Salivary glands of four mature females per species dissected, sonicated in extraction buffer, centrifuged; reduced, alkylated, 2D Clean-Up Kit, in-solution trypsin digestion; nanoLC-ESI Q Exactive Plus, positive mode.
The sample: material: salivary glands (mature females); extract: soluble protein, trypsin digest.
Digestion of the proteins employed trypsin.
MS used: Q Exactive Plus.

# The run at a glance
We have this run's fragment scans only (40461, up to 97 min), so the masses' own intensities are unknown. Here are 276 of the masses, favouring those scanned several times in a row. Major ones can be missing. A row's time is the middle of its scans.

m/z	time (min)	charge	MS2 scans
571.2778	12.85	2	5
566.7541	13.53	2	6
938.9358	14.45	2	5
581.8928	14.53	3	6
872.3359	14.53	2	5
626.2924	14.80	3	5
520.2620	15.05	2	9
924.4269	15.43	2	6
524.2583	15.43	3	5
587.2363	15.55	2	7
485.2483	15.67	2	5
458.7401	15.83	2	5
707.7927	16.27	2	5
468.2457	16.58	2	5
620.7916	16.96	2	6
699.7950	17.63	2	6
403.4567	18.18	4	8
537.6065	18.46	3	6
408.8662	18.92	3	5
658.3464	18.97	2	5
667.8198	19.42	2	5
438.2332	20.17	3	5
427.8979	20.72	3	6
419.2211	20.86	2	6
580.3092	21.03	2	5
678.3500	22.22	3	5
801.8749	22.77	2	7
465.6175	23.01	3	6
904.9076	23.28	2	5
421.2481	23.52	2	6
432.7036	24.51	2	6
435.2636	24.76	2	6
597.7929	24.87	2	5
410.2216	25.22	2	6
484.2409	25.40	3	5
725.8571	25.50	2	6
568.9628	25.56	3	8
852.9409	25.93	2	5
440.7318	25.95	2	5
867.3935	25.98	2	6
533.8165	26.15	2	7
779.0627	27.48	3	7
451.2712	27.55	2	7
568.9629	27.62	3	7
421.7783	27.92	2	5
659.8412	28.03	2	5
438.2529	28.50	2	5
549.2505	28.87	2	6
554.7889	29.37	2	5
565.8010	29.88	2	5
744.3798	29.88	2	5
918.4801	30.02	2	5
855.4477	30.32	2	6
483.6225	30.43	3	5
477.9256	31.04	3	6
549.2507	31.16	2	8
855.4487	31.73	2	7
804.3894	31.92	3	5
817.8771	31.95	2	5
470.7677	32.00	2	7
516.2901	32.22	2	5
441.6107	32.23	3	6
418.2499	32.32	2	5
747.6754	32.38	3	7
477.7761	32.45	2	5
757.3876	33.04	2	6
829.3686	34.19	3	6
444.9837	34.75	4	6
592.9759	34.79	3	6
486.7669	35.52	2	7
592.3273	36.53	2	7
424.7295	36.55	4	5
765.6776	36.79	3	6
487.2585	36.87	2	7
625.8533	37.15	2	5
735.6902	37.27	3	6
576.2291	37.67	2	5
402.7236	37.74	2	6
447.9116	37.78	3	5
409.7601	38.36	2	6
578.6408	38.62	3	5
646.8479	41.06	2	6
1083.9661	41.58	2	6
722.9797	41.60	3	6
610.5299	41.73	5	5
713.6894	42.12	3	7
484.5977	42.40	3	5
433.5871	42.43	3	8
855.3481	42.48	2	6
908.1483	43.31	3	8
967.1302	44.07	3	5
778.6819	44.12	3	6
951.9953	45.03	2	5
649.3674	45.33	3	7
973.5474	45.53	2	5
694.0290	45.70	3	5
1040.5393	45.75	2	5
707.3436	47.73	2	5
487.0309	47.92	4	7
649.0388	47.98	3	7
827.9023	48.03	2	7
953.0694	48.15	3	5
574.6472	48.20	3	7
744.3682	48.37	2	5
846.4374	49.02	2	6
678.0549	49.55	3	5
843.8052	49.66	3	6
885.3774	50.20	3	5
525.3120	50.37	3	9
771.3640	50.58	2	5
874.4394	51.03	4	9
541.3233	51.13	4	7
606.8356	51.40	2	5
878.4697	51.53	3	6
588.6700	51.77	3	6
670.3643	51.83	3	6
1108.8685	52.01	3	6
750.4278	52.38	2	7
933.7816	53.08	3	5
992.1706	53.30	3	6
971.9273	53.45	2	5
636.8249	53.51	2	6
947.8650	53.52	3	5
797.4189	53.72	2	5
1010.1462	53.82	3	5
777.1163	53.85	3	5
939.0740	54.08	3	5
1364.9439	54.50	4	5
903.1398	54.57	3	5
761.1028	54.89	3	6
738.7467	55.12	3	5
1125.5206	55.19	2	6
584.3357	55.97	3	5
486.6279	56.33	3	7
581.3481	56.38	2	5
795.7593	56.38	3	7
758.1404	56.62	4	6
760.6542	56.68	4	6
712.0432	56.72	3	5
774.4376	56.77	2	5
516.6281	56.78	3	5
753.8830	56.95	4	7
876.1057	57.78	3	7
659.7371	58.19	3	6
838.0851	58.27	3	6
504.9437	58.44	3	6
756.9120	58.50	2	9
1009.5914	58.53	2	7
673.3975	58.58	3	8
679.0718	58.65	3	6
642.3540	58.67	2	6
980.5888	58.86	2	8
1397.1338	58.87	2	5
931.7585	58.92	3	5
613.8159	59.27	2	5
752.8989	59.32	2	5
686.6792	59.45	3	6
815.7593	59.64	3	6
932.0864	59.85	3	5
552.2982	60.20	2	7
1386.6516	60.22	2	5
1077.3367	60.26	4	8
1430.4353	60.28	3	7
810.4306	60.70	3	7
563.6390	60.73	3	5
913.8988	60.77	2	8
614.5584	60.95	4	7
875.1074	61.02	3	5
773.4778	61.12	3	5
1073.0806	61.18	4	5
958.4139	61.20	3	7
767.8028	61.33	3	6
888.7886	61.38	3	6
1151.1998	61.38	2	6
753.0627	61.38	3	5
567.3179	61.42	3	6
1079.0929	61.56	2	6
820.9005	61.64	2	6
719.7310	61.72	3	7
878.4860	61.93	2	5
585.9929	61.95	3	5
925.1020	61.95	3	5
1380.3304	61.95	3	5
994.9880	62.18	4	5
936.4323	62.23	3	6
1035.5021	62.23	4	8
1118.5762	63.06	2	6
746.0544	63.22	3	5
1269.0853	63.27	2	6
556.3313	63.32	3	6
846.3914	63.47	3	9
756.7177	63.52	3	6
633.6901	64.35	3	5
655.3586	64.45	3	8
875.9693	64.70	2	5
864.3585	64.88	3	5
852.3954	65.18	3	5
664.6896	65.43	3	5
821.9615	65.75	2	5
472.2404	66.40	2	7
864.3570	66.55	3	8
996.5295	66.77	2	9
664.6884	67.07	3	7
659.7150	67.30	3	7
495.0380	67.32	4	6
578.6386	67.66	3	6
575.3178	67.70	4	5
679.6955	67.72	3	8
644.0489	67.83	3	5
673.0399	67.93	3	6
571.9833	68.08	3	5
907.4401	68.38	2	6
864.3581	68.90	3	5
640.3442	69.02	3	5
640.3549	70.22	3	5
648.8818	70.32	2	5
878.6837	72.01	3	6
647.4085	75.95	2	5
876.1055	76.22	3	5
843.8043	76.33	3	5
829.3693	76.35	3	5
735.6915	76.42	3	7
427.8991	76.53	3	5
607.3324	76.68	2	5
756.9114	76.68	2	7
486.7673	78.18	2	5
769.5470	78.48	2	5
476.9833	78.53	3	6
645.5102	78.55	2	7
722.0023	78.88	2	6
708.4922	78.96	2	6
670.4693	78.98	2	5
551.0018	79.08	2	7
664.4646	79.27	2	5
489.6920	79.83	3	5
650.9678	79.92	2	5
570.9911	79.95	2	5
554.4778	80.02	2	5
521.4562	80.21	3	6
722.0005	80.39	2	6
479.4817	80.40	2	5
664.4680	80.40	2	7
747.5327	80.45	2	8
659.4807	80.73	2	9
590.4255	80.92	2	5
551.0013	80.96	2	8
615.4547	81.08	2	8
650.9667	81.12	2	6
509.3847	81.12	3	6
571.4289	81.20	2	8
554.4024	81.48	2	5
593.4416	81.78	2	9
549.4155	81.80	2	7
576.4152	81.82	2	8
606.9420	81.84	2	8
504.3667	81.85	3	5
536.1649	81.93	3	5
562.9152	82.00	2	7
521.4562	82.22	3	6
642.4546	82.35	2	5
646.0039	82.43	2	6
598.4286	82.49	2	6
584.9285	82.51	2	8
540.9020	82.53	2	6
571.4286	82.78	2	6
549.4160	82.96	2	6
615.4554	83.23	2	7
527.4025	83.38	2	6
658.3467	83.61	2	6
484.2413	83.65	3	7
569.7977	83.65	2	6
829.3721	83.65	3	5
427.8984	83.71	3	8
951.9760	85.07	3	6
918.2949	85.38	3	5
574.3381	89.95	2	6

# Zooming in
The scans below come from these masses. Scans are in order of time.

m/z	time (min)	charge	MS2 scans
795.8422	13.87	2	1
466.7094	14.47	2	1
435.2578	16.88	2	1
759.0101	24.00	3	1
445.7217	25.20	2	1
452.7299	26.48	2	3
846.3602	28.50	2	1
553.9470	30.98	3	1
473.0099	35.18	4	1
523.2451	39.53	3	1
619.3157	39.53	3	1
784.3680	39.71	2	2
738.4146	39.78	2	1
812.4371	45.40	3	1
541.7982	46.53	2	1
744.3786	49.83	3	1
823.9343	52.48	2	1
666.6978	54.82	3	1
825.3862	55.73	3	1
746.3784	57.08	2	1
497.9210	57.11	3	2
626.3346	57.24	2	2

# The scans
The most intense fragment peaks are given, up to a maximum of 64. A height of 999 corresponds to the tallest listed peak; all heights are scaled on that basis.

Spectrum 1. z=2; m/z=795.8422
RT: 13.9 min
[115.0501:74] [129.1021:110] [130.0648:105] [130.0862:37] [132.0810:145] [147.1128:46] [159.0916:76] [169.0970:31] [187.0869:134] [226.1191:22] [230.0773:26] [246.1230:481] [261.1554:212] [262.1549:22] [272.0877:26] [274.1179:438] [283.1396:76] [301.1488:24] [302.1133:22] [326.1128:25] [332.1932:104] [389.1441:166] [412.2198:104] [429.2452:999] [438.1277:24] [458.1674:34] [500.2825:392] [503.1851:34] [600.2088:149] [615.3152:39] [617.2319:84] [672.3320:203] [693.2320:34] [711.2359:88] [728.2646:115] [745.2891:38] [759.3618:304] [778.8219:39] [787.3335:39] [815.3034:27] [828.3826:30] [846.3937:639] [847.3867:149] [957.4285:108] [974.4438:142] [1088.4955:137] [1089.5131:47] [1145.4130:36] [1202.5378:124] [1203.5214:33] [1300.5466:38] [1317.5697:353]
Peak annotations: 129.1021 is y1-H2O, 130.0862 is y1-NH3, 147.1128 is y1, 159.0916 is imm W, 169.0970 is int. AP, 230.0773 is int. DN, 246.1230 is a2, 261.1554 is y2, 274.1179 is b2, 283.1396 is int. PAN, 302.1133 is int. WD, 332.1932 is y3, 389.1441 is b3, 412.2198 is y4-NH3, 429.2452 is y4, 500.2825 is y5, 503.1851 is b4, 600.2088 is b5-NH3, 615.3152 is y6, 617.2319 is b5, 672.3320 is y7, 728.2646 is b6-NH3, 745.2891 is b6, 759.3618 is y8, 787.3335 is prec-NH3++, 828.3826 is y9-H2O, 846.3937 is y9, 957.4285 is y10-NH3, 974.4438 is y10, 1088.4955 is y11, 1145.4130 is b11-NH3, 1202.5378 is y12, 1300.5466 is y13-NH3, 1317.5697 is y13
Best hit: SWDNNQSSGDAPANK - high

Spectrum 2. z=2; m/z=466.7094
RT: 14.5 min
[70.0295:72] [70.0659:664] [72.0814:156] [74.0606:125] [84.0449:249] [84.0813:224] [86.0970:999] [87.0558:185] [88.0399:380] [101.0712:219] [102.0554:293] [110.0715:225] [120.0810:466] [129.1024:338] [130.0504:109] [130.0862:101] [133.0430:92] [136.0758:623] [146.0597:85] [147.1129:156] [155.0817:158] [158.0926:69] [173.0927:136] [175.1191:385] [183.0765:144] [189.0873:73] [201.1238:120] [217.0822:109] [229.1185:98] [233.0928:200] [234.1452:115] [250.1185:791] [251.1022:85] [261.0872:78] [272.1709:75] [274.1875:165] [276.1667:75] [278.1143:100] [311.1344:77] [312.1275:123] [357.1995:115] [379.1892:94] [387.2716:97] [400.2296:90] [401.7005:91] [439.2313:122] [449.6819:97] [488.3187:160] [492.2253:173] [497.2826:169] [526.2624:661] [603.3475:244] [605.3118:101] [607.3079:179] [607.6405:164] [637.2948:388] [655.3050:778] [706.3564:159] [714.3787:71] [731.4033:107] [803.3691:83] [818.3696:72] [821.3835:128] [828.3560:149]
Peak annotations: 74.0606 is imm T, 84.0449 is imm E-H2O, 87.0558 is a1, 102.0554 is imm E, 136.0758 is imm Y, 158.0926 is y1-NH3, 175.1191 is y1, 250.1185 is a2, 261.0872 is b2-NH3, 276.1667 is y2, 278.1143 is b2, 439.2313 is y3, 526.2624 is y4, 637.2948 is y5-H2O, 655.3050 is y5, 818.3696 is y6
Best hit: NYESYTR - high

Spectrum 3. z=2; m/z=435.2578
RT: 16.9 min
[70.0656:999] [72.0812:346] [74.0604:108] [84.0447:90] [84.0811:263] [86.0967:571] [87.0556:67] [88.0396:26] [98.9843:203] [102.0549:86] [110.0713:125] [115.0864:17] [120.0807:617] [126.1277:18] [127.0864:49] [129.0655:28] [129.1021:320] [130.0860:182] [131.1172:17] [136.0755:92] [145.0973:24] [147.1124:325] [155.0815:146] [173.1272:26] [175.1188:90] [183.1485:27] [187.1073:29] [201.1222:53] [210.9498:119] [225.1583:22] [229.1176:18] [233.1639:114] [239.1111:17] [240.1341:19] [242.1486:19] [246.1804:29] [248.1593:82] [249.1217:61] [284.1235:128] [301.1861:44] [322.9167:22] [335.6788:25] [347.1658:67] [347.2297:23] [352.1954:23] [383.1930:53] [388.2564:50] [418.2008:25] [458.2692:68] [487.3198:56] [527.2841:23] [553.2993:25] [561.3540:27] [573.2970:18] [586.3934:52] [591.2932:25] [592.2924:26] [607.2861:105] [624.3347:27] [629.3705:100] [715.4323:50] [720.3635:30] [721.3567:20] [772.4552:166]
Peak annotations: 70.0656 is imm P, 72.0812 is imm V, 84.0447 is imm E-H2O, 84.0811 is imm K-NH3, 102.0549 is imm E, 127.0864 is a2, 129.1021 is y1-H2O, 130.0860 is y1-NH3, 147.1124 is y1, 155.0815 is b2, 242.1486 is int. VAA, 246.1804 is y2, 284.1235 is b3, 383.1930 is b4, 388.2564 is y4, 487.3198 is y5, 553.2993 is b6, 586.3934 is y6, 624.3347 is b7, 715.4323 is y7, 772.4552 is y8
Best hit: PGEVVAAVK - high

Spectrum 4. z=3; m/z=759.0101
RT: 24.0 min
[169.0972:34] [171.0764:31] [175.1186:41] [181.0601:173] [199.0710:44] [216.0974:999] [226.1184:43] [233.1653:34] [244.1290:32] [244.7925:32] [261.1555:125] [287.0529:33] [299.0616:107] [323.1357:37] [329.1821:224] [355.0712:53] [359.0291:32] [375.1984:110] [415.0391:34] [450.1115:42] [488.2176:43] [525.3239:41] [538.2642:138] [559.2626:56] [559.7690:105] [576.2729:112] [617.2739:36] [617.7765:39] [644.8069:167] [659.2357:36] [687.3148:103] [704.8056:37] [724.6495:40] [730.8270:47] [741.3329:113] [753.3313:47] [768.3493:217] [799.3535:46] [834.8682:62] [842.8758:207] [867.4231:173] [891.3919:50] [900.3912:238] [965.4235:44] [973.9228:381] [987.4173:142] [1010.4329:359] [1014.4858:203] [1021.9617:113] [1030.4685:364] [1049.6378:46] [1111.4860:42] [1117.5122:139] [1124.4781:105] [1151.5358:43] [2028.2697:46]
Peak annotations: 199.0710 is b2-NH3, 216.0974 is b2, 244.1290 is y2-NH3, 261.1555 is y2, 329.1821 is b3, 687.3148 is y17+++, 730.8270 is y12++, 753.3313 is prec-NH3+++, 799.3535 is y13++, 842.8758 is y14++, 891.3919 is y15-H2O++, 900.3912 is y15++, 973.9228 is y16++, 1021.9617 is y17-NH3++, 1030.4685 is y17++
Best hit: SQLFDSHADHHFVNEYSNK - fairly high

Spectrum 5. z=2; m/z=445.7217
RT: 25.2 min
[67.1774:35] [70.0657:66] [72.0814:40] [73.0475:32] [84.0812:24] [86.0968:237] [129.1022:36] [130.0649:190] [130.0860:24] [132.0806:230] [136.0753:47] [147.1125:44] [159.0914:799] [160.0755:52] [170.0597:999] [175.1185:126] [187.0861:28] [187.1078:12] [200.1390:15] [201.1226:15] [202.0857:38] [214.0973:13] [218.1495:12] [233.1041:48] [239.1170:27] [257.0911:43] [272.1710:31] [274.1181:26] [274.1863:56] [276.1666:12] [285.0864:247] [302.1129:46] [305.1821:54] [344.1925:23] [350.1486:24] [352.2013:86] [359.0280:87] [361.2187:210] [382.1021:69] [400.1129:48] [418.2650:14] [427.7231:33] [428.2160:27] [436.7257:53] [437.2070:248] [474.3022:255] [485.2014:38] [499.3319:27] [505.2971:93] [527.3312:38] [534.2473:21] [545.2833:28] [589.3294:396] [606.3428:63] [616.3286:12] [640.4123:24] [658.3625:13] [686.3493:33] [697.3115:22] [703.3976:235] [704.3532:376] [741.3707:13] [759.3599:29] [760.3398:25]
Peak annotations: 72.0814 is imm V, 86.0968 is imm L/I, 159.0914 is imm W, 175.1185 is y1, 187.1078 is int. SV, 201.1226 is int. LS, 274.1181 is a2, 274.1863 is y2, 302.1129 is b2, 344.1925 is y3-NH3, 361.2187 is y3, 437.2070 is prec-NH3++, 474.3022 is y4, 589.3294 is y5, 686.3493 is y6-H2O, 704.3532 is y6
Best hit: WDDLSVR - high

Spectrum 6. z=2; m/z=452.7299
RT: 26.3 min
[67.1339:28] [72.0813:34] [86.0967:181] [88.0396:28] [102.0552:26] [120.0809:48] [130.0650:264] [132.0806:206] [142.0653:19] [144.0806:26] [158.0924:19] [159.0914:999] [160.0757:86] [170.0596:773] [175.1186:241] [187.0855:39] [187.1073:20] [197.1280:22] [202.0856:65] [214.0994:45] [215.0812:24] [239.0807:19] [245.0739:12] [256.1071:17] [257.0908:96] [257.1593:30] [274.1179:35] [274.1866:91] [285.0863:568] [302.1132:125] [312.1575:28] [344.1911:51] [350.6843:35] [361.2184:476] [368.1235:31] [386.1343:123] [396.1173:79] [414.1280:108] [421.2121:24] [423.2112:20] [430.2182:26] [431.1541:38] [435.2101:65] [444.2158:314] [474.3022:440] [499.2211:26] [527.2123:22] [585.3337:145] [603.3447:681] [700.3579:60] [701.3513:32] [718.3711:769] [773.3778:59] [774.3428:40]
Peak annotations: -
Best hit: unknown

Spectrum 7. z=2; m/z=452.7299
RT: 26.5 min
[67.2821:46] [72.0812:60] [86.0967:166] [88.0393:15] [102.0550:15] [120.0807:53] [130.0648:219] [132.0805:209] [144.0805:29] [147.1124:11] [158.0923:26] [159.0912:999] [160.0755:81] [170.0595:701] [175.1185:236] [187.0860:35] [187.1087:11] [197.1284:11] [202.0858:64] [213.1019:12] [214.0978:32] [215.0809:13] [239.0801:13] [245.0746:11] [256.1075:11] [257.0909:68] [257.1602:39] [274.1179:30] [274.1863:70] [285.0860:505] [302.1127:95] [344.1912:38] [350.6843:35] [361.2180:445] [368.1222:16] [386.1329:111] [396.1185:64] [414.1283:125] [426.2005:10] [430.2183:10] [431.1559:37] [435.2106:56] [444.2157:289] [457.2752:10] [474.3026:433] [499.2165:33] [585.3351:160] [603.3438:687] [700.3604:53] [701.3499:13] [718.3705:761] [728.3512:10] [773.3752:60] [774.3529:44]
Peak annotations: -
Best hit: unidentified

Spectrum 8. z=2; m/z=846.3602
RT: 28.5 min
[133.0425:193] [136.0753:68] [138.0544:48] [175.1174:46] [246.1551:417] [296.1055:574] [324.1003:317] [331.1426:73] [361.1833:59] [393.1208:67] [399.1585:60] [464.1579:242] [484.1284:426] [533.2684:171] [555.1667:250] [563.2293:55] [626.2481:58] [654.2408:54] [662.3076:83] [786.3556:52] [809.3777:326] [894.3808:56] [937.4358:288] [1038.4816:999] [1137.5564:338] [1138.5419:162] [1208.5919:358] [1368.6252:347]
Peak annotations: 133.0425 is a1, 136.0753 is imm Y, 175.1174 is y1, 246.1551 is y2, 296.1055 is a2, 324.1003 is b2, 331.1426 is int. C(+57.02)AV, 361.1833 is y3, 484.1284 is b3, 533.2684 is y5, 555.1667 is b4, 654.2408 is b5, 662.3076 is y6, 809.3777 is y7, 937.4358 is y8, 1038.4816 is y9, 1137.5564 is y10, 1208.5919 is y11, 1368.6252 is y12
Best hit: C(+57.02)YC(+57.02)AVTQFEATDAR - high

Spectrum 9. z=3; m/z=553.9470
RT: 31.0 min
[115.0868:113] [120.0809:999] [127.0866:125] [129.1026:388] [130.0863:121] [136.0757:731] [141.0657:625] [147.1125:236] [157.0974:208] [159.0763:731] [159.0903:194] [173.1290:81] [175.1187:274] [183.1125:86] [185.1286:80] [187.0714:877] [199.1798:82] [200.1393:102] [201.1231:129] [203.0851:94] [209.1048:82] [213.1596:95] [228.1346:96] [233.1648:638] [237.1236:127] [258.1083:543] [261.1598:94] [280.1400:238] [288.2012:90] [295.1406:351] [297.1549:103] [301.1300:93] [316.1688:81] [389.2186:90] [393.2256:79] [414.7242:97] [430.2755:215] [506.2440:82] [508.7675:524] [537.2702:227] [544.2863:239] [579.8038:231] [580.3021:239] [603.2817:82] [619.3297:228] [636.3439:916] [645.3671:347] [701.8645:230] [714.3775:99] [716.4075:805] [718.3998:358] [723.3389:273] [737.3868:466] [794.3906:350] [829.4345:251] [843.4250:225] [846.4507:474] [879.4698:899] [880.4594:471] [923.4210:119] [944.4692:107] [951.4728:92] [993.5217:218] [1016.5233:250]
Peak annotations: 136.0757 is imm Y, 159.0763 is a2, 175.1187 is y1, 185.1286 is int. LA, 187.0714 is b2, 203.0851 is int. AM, 209.1048 is int. AH, 258.1083 is b3, 280.1400 is int. AAH, 288.2012 is y2, 301.1300 is int. HY, 316.1688 is int. AML, 393.2256 is int. LAAH, 430.2755 is y4, 508.7675 is y9++, 544.2863 is y10++, 579.8038 is y11++, 580.3021 is y11++ iso1, 636.3439 is y12++, 645.3671 is y6, 701.8645 is y13++, 716.4075 is y7, 737.3868 is y14++, 879.4698 is y8, 1016.5233 is y9
Best hit: ADAMLAAHYASQAALR - high

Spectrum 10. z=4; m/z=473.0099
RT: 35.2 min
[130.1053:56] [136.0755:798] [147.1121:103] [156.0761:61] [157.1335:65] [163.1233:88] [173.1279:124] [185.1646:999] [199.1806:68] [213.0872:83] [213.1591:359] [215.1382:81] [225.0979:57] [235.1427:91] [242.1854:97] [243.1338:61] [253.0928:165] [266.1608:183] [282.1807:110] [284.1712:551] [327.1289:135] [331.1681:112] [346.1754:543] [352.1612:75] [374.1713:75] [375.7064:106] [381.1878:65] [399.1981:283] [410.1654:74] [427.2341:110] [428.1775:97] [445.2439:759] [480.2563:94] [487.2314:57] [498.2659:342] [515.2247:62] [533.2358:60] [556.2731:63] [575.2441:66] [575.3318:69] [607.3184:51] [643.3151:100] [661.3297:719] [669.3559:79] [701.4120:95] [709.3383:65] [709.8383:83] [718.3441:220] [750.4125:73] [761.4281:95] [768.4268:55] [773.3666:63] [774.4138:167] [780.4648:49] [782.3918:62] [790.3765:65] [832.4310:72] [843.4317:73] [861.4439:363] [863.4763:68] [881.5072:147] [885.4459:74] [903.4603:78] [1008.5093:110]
Peak annotations: 136.0755 is imm Y, 147.1121 is y1, 185.1646 is a2, 213.0872 is int. PD, 213.1591 is b2, 225.0979 is int. DH-CO, 242.1854 is int. IK, 253.0928 is int. DH, 266.1608 is y2-H2O, 284.1712 is y2, 327.1289 is int. PDN, 331.1681 is y5++, 352.1612 is int. VDH, 381.1878 is y3-H2O, 399.1981 is y3, 428.1775 is int. PDNT, 480.2563 is y4-H2O, 498.2659 is y4, 515.2247 is int. YVDH, 575.2441 is int. PDNTF, 643.3151 is y5-H2O, 661.3297 is y5, 709.3383 is y12-H2O++, 709.8383 is y12-NH3++, 718.3441 is y12++, 774.4138 is y6, 780.4648 is b7, 782.3918 is y13++, 843.4317 is y7-H2O, 861.4439 is y7, 881.5072 is b8, 1008.5093 is y8
Best hit: LVIKPDNTFSIYVDHK - high

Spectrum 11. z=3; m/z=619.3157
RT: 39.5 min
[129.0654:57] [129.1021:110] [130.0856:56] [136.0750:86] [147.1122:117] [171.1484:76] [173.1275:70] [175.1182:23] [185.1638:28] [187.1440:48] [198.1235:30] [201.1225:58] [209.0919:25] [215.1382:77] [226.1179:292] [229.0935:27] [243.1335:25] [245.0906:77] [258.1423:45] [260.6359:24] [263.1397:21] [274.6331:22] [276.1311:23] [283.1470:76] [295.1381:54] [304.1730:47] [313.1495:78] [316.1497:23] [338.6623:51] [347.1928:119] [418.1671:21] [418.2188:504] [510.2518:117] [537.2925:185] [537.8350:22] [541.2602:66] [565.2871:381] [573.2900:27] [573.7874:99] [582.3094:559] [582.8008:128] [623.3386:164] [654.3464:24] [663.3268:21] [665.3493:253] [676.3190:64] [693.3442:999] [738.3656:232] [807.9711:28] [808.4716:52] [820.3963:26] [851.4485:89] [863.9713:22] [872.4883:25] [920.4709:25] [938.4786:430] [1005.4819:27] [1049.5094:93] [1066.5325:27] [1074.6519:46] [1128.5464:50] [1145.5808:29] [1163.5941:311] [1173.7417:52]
Peak annotations: 129.1021 is y1-H2O, 130.0856 is y1-NH3, 136.0750 is imm Y, 147.1122 is y1, 173.1275 is int. SL-CO, 198.1235 is int. QP-CO, 201.1225 is int. SL, 226.1179 is int. QP, 258.1423 is y2-H2O, 274.6331 is b4-NH3++, 276.1311 is int. FQ, 283.1470 is b4++, 295.1381 is int. PQS-H2O, 304.1730 is b2, 313.1495 is int. PQS, 316.1497 is int. SLD, 338.6623 is b5-NH3++, 347.1928 is y3, 418.2188 is b3, 510.2518 is y4, 537.2925 is a4, 541.2602 is int. PQSLD, 565.2871 is b4, 573.2900 is y10-H2O++, 573.7874 is y10-NH3++, 623.3386 is y5, 654.3464 is int. PQSLDL, 665.3493 is a5, 676.3190 is b5-NH3, 693.3442 is b5, 738.3656 is y6, 851.4485 is y7, 920.4709 is y8-H2O, 938.4786 is y8, 1005.4819 is b8, 1049.5094 is y9-NH3, 1066.5325 is y9, 1145.5808 is y10-H2O, 1163.5941 is y10
Best hit: RFNFQPQSLDLYAEK - high

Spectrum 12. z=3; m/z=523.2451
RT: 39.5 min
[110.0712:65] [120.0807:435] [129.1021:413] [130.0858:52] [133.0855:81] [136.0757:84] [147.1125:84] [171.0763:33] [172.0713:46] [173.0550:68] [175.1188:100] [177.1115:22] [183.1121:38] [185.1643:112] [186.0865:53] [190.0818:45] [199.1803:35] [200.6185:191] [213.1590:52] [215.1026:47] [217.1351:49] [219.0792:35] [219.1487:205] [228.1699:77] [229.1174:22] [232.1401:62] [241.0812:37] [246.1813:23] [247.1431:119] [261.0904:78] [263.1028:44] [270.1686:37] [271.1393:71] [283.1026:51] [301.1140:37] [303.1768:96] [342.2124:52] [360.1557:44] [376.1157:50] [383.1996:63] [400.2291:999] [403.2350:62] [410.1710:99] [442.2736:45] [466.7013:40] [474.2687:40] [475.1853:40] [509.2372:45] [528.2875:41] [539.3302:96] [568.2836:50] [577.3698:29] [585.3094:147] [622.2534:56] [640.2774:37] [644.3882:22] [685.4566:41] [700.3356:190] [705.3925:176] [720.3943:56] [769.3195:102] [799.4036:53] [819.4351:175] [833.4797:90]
Peak annotations: 120.0807 is imm F, 173.0550 is int. DG, 175.1188 is y1, 186.0865 is int. GQ, 200.6185 is y4++, 215.1026 is int. VD, 219.1487 is a2, 229.1174 is int. EV, 232.1401 is y2, 247.1431 is b2, 261.0904 is int. ME, 263.1028 is int. FD, 301.1140 is int. DGQ, 303.1768 is y3, 360.1557 is int. MEV, 376.1157 is int. DME, 383.1996 is y4-NH3, 400.2291 is y4, 410.1710 is int. FFD, 475.1853 is int. DMEV, 509.2372 is b4, 528.2875 is y5, 568.2836 is y6-NH3, 585.3094 is y6, 640.2774 is b5, 700.3356 is y7, 769.3195 is b6, 799.4036 is y8
Best hit: VFFDMEVDGQPAGR - high

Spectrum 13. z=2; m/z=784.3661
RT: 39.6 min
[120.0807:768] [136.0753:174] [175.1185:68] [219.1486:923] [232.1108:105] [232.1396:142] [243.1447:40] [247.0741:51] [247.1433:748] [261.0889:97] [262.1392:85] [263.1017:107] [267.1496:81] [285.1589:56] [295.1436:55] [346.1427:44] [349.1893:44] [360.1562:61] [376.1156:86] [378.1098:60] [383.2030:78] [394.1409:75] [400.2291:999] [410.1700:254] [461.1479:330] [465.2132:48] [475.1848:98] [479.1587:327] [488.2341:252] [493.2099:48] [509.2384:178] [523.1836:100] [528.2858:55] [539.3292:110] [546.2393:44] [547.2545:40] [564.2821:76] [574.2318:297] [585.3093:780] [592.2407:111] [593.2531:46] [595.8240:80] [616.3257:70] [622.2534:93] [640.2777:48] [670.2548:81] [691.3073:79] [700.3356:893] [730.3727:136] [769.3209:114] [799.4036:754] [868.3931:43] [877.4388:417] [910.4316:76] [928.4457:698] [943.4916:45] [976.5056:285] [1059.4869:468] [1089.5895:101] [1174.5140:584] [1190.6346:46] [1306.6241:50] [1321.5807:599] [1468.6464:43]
Same neutral mass as scan 12, at another charge and at about the same time. Shared peaks include scan 12's b6, y1, y2, y4, y5, y6, y7 and y8.
Peak annotations: 120.0807 is imm F, 175.1185 is y1, 219.1486 is a2, 232.1396 is y2, 247.0741 is int. DM, 247.1433 is b2, 261.0889 is int. ME, 263.1017 is int. FD, 267.1496 is int. FF-CO, 295.1436 is int. FF, 360.1562 is int. MEV, 376.1156 is int. DME, 383.2030 is y4-NH3, 394.1409 is int. FDM, 400.2291 is y4, 410.1700 is int. FFD, 475.1848 is int. DMEV, 509.2384 is b4, 523.1836 is int. FDME, 528.2858 is y5, 585.3093 is y6, 640.2777 is b5, 700.3356 is y7, 769.3209 is b6, 799.4036 is y8, 868.3931 is b7, 910.4316 is y9-H2O, 928.4457 is y9, 1059.4869 is y10, 1174.5140 is y11, 1321.5807 is y12, 1468.6464 is y13
Best hit: VFFDMEVDGQPAGR - high

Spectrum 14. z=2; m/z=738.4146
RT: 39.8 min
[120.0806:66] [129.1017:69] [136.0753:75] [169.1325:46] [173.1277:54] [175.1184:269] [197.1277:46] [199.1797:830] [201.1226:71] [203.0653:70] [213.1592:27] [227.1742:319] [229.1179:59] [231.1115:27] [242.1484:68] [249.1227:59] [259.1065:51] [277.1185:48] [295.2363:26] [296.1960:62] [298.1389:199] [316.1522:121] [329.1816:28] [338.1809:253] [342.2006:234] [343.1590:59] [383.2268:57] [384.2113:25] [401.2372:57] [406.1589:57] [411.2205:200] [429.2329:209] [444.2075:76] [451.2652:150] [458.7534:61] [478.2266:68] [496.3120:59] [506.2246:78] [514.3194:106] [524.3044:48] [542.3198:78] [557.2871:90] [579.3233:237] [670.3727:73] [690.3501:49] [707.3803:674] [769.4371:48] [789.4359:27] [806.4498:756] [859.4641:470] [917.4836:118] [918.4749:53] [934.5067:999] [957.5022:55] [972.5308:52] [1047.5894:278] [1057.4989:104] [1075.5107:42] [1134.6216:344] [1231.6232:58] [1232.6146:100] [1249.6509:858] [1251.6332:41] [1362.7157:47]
Peak annotations: 136.0753 is imm Y, 173.1277 is int. SL-CO, 175.1184 is y1, 199.1797 is a2, 201.1226 is int. SL, 203.0653 is int. DS, 227.1742 is b2, 229.1179 is int. LD, 242.1484 is int. LQ, 329.1816 is int. SLQ, 338.1809 is y2, 342.2006 is b3, 401.2372 is a4, 411.2205 is b4-H2O, 429.2329 is b4, 444.2075 is int. DSLQ, 451.2652 is y3, 514.3194 is a5, 524.3044 is y8++, 542.3198 is b5, 579.3233 is y4, 670.3727 is b6, 690.3501 is y5-NH3, 707.3803 is y5, 769.4371 is b7, 806.4498 is y6, 917.4836 is y7-NH3, 934.5067 is y7, 1047.5894 is y8, 1134.6216 is y9, 1232.6146 is y10-NH3, 1249.6509 is y10
Best hit: LLDSLQVQQLYR - high

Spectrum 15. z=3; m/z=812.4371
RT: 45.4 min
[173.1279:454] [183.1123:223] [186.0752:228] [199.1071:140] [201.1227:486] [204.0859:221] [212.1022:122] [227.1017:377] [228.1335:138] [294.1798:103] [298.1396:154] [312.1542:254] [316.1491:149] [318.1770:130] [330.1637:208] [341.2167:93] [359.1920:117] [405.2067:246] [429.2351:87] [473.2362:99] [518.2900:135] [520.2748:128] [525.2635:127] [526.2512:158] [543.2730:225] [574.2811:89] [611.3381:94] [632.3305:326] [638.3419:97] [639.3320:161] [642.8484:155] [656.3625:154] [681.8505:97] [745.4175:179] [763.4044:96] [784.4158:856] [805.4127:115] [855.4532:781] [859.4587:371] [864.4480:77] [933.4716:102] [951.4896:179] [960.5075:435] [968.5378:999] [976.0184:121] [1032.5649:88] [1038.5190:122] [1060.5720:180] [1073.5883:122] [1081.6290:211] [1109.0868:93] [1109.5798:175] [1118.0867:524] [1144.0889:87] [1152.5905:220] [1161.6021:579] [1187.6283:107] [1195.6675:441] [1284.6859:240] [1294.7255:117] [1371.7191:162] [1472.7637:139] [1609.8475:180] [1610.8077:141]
Peak annotations: 173.1279 is a2, 183.1123 is b2-H2O, 201.1227 is b2, 212.1022 is int. PN, 228.1335 is int. LN, 298.1396 is b3-H2O, 316.1491 is b3, 318.1770 is y3, 341.2167 is int. LNL, 405.2067 is y4, 518.2900 is y5, 632.3305 is y6, 642.8484 is y12++, 681.8505 is b13++, 745.4175 is y7, 805.4127 is y15++, 859.4587 is y8, 960.5075 is y9, 1060.5720 is y20++, 1073.5883 is y10, 1109.0868 is y21-H2O++, 1109.5798 is y21-NH3++, 1118.0867 is y21++, 1152.5905 is y22-H2O++, 1161.6021 is y22++, 1187.6283 is y11, 1284.6859 is y12, 1371.7191 is y13, 1472.7637 is y14
Best hit: ISN(+0.98)GLNLLHTSPNLTNLNLSGNK - high

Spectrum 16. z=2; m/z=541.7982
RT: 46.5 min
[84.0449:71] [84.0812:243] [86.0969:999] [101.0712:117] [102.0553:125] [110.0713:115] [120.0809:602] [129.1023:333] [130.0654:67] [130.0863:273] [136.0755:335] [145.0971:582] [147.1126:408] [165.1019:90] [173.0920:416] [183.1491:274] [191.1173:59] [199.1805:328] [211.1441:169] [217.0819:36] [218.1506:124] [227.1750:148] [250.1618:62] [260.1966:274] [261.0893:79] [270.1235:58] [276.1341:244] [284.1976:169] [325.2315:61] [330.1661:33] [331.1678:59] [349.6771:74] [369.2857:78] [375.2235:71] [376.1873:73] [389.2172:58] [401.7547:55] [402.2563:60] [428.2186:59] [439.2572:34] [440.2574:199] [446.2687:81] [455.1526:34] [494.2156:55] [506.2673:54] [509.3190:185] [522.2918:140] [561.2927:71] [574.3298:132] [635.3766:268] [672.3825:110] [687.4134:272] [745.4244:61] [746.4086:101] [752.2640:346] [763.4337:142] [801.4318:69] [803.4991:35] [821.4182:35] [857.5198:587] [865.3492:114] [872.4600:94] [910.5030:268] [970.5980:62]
Peak annotations: 84.0449 is imm Q-NH3, 84.0812 is imm K-NH3, 86.0969 is imm L/I, 101.0712 is imm Q, 120.0809 is imm F, 129.1023 is y1-H2O, 130.0863 is y1-NH3, 145.0971 is a2, 147.1126 is y1, 173.0920 is b2, 260.1966 is y2, 276.1341 is int. FQ, 375.2235 is y3, 376.1873 is int. LFD, 389.2172 is int. FQL, 522.2918 is y4, 635.3766 is y5, 745.4244 is y6-H2O, 746.4086 is y6-NH3, 763.4337 is y6, 910.5030 is y7
Best hit: TAFQLFDIK - high

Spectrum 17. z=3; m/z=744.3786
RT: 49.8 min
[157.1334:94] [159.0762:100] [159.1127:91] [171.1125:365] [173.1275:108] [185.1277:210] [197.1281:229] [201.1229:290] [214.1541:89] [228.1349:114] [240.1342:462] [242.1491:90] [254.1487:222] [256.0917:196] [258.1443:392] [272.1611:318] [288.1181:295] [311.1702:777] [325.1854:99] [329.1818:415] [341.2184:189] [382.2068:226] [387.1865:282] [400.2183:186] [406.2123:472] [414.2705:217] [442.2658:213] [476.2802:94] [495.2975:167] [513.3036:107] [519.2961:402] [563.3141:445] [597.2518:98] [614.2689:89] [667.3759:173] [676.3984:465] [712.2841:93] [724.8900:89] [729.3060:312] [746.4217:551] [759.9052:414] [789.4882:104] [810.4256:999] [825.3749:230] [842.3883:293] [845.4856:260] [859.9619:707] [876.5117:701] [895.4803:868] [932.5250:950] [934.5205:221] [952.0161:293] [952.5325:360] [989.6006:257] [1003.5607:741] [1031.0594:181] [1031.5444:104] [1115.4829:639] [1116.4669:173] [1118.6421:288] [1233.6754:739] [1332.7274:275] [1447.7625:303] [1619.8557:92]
Peak annotations: 214.1541 is a2, 242.1491 is b2, 254.1487 is int. LGT-H2O, 258.1443 is y2-NH3, 272.1611 is int. LGT, 341.2184 is int. NIL, 387.1865 is int. DLGT, 406.2123 is y3, 519.2961 is y4, 597.2518 is b5-NH3, 712.2841 is b6-NH3, 729.3060 is b6, 746.4217 is y6, 842.3883 is b7, 845.4856 is y7, 932.5250 is y8, 1003.5607 is y9, 1115.4829 is b10, 1332.7274 is y12
Best hit: QIENEDLGTDLASVNILMQK - high

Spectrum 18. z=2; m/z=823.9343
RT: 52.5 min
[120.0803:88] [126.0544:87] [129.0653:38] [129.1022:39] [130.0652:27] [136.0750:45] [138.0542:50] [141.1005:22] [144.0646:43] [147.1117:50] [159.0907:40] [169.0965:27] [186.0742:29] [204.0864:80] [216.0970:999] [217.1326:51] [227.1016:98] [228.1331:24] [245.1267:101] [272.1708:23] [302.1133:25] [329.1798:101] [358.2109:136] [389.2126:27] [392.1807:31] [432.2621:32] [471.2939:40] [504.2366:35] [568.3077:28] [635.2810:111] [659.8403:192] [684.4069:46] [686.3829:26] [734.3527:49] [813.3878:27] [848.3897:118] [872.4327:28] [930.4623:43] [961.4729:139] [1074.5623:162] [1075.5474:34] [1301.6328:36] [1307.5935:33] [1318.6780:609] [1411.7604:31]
Peak annotations: 120.0803 is imm F, 129.1022 is y1-H2O, 147.1117 is y1, 216.0970 is b2, 217.1326 is int. PF-CO, 228.1331 is int. NI, 245.1267 is int. PF, 329.1798 is b3, 358.2109 is int. IPF, 389.2126 is y3, 471.2939 is int. IPFL, 504.2366 is y4, 635.2810 is y5, 659.8403 is y11++, 684.4069 is int. PFLLNV, 686.3829 is b6, 734.3527 is y6, 848.3897 is y7, 961.4729 is y8, 1074.5623 is y9, 1301.6328 is y11-NH3, 1318.6780 is y11
Best hit: TNIPFLLNVMDNQK - high

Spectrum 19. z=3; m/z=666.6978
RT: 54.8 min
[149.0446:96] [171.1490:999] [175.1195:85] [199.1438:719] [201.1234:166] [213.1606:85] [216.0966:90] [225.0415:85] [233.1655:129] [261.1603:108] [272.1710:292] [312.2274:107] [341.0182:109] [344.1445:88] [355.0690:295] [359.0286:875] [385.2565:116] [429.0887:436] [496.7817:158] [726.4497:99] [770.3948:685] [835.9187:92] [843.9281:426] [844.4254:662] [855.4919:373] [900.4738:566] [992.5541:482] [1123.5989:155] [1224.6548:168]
Peak annotations: 171.1490 is a2, 175.1195 is y1, 199.1438 is b2, 213.1606 is int. VL, 233.1655 is int. LF-CO, 261.1603 is int. LF, 272.1710 is y2, 312.2274 is b3, 385.2565 is y3, 496.7817 is y8++, 726.4497 is y6, 770.3948 is y13++, 843.9281 is y14++, 844.4254 is y14++ iso1, 855.4919 is y7, 900.4738 is y15++, 992.5541 is y8, 1123.5989 is y9, 1224.6548 is y10
Best hit: VVLFSDLTMHELEVLPR - high

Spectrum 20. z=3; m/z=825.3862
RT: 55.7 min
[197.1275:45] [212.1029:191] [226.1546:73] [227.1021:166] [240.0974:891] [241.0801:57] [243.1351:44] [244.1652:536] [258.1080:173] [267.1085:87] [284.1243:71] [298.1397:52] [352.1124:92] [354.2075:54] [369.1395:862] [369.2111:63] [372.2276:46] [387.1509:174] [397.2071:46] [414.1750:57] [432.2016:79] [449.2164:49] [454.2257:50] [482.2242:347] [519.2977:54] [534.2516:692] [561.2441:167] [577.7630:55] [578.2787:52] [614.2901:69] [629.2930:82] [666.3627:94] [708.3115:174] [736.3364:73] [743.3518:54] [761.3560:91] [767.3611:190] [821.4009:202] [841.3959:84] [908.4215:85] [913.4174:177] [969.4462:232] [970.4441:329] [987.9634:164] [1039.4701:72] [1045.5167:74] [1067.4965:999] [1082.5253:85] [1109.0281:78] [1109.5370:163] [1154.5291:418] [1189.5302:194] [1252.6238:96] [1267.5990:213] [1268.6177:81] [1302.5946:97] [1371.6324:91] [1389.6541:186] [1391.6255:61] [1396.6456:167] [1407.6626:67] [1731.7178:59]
Peak annotations: 226.1546 is y2-H2O, 240.0974 is b2-H2O, 241.0801 is b2-NH3, 243.1351 is int. EL, 244.1652 is y2, 258.1080 is b2, 267.1085 is int. HE, 369.1395 is b3-H2O, 372.2276 is y3, 387.1509 is b3, 414.1750 is int. FHE, 432.2016 is int. FFH, 482.2242 is b4-H2O, 519.2977 is y4, 534.2516 is y9++, 561.2441 is int. FFHE, 577.7630 is y10++, 629.2930 is b5-H2O, 666.3627 is y5, 767.3611 is y13++, 913.4174 is y7, 970.4441 is y8, 987.9634 is y16++, 1067.4965 is y9, 1109.0281 is y18++, 1109.5370 is y18++ iso1, 1154.5291 is y10, 1189.5302 is b9-H2O, 1389.6541 is b11-H2O, 1396.6456 is y12, 1407.6626 is b11
Best hit: EQELFFFHELSPGSC(+57.02)FFQPK - high

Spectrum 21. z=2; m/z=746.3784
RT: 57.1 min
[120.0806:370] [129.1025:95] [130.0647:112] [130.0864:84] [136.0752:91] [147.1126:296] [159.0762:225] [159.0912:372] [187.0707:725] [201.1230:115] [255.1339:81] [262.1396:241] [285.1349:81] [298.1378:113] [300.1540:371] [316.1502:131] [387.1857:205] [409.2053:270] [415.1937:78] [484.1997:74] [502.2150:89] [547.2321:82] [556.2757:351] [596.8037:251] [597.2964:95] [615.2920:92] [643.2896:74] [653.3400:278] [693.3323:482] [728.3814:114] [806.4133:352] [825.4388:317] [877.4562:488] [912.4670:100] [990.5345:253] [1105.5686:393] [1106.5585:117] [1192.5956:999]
Peak annotations: 120.0806 is imm F, 129.1025 is y1-H2O, 130.0864 is y1-NH3, 147.1126 is y1, 159.0762 is a2, 187.0707 is b2, 201.1230 is int. LS, 262.1396 is y2, 285.1349 is int. HF, 298.1378 is int. LSD-H2O, 300.1540 is b3, 316.1502 is int. LSD, 387.1857 is b4, 409.2053 is y3, 484.1997 is b5-H2O, 502.2150 is b5, 547.2321 is int. HFFD, 556.2757 is y4, 596.8037 is y10++, 597.2964 is b6-H2O, 615.2920 is b6, 653.3400 is y11++, 693.3323 is y5, 806.4133 is y6, 877.4562 is y7, 990.5345 is y8, 1105.5686 is y9, 1192.5956 is y10
Best hit: DALSDLAIHFFDK - high

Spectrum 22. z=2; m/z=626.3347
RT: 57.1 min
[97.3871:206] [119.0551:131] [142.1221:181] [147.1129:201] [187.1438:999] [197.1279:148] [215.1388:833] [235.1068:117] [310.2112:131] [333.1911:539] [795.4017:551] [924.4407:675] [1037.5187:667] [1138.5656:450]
Peak annotations: 147.1129 is y1, 187.1438 is a2, 197.1279 is b2-H2O, 215.1388 is b2, 235.1068 is int. SF, 310.2112 is b3-H2O, 333.1911 is y2, 795.4017 is y6, 924.4407 is y7, 1037.5187 is y8, 1138.5656 is y9
Best hit: ITLESFLDWK - high

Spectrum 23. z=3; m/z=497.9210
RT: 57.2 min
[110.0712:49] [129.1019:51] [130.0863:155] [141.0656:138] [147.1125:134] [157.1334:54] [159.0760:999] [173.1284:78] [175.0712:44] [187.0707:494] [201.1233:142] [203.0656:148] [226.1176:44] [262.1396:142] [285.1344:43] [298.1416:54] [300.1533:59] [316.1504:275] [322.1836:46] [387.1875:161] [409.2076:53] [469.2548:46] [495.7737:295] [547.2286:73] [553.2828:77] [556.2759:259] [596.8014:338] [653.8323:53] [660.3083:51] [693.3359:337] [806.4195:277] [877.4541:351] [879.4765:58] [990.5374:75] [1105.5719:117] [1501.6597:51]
Same neutral mass as scan 21, at another charge and at about the same time. Shared peaks include scan 21's y3, y4, y5, y6, y7, y8, y9 and y10++.
Peak annotations: 110.0712 is imm H, 129.1019 is y1-H2O, 130.0863 is y1-NH3, 147.1125 is y1, 159.0760 is a2, 173.1284 is int. LS-CO, 175.0712 is int. SD-CO, 187.0707 is b2, 201.1233 is int. LS, 203.0656 is int. SD, 262.1396 is y2, 285.1344 is int. HF, 298.1416 is int. LSD-H2O, 300.1533 is b3, 316.1504 is int. LSD, 387.1875 is b4, 409.2076 is y3, 469.2548 is int. AIHF, 495.7737 is y8++, 547.2286 is int. HFFD, 553.2828 is y9++, 556.2759 is y4, 596.8014 is y10++, 693.3359 is y5, 806.4195 is y6, 877.4541 is y7, 990.5374 is y8, 1105.5719 is y9
Best hit: DALSDLAIHFFDK - high

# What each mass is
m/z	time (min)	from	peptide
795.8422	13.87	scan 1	SWDNNQSSGDAPANK
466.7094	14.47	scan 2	NYESYTR
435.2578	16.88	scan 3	PGEVVAAVK
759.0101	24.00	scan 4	SQLFDSHADHHFVNEYSNK
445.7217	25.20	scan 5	WDDLSVR
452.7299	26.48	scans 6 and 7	unlabelled
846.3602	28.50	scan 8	C(+57.02)YC(+57.02)AVTQFEATDAR
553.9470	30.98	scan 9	ADAMLAAHYASQAALR
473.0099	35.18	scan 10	LVIKPDNTFSIYVDHK
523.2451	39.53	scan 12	VFFDMEVDGQPAGR
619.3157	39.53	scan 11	RFNFQPQSLDLYAEK
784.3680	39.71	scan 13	VFFDMEVDGQPAGR
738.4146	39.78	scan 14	LLDSLQVQQLYR
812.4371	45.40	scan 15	ISN(+0.98)GLNLLHTSPNLTNLNLSGNK
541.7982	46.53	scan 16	TAFQLFDIK
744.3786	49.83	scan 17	QIENEDLGTDLASVNILMQK
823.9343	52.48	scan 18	TNIPFLLNVMDNQK
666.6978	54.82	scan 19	VVLFSDLTMHELEVLPR
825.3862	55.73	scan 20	EQELFFFHELSPGSC(+57.02)FFQPK
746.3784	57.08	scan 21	DALSDLAIHFFDK
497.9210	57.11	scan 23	DALSDLAIHFFDK
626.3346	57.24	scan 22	ITLESFLDWK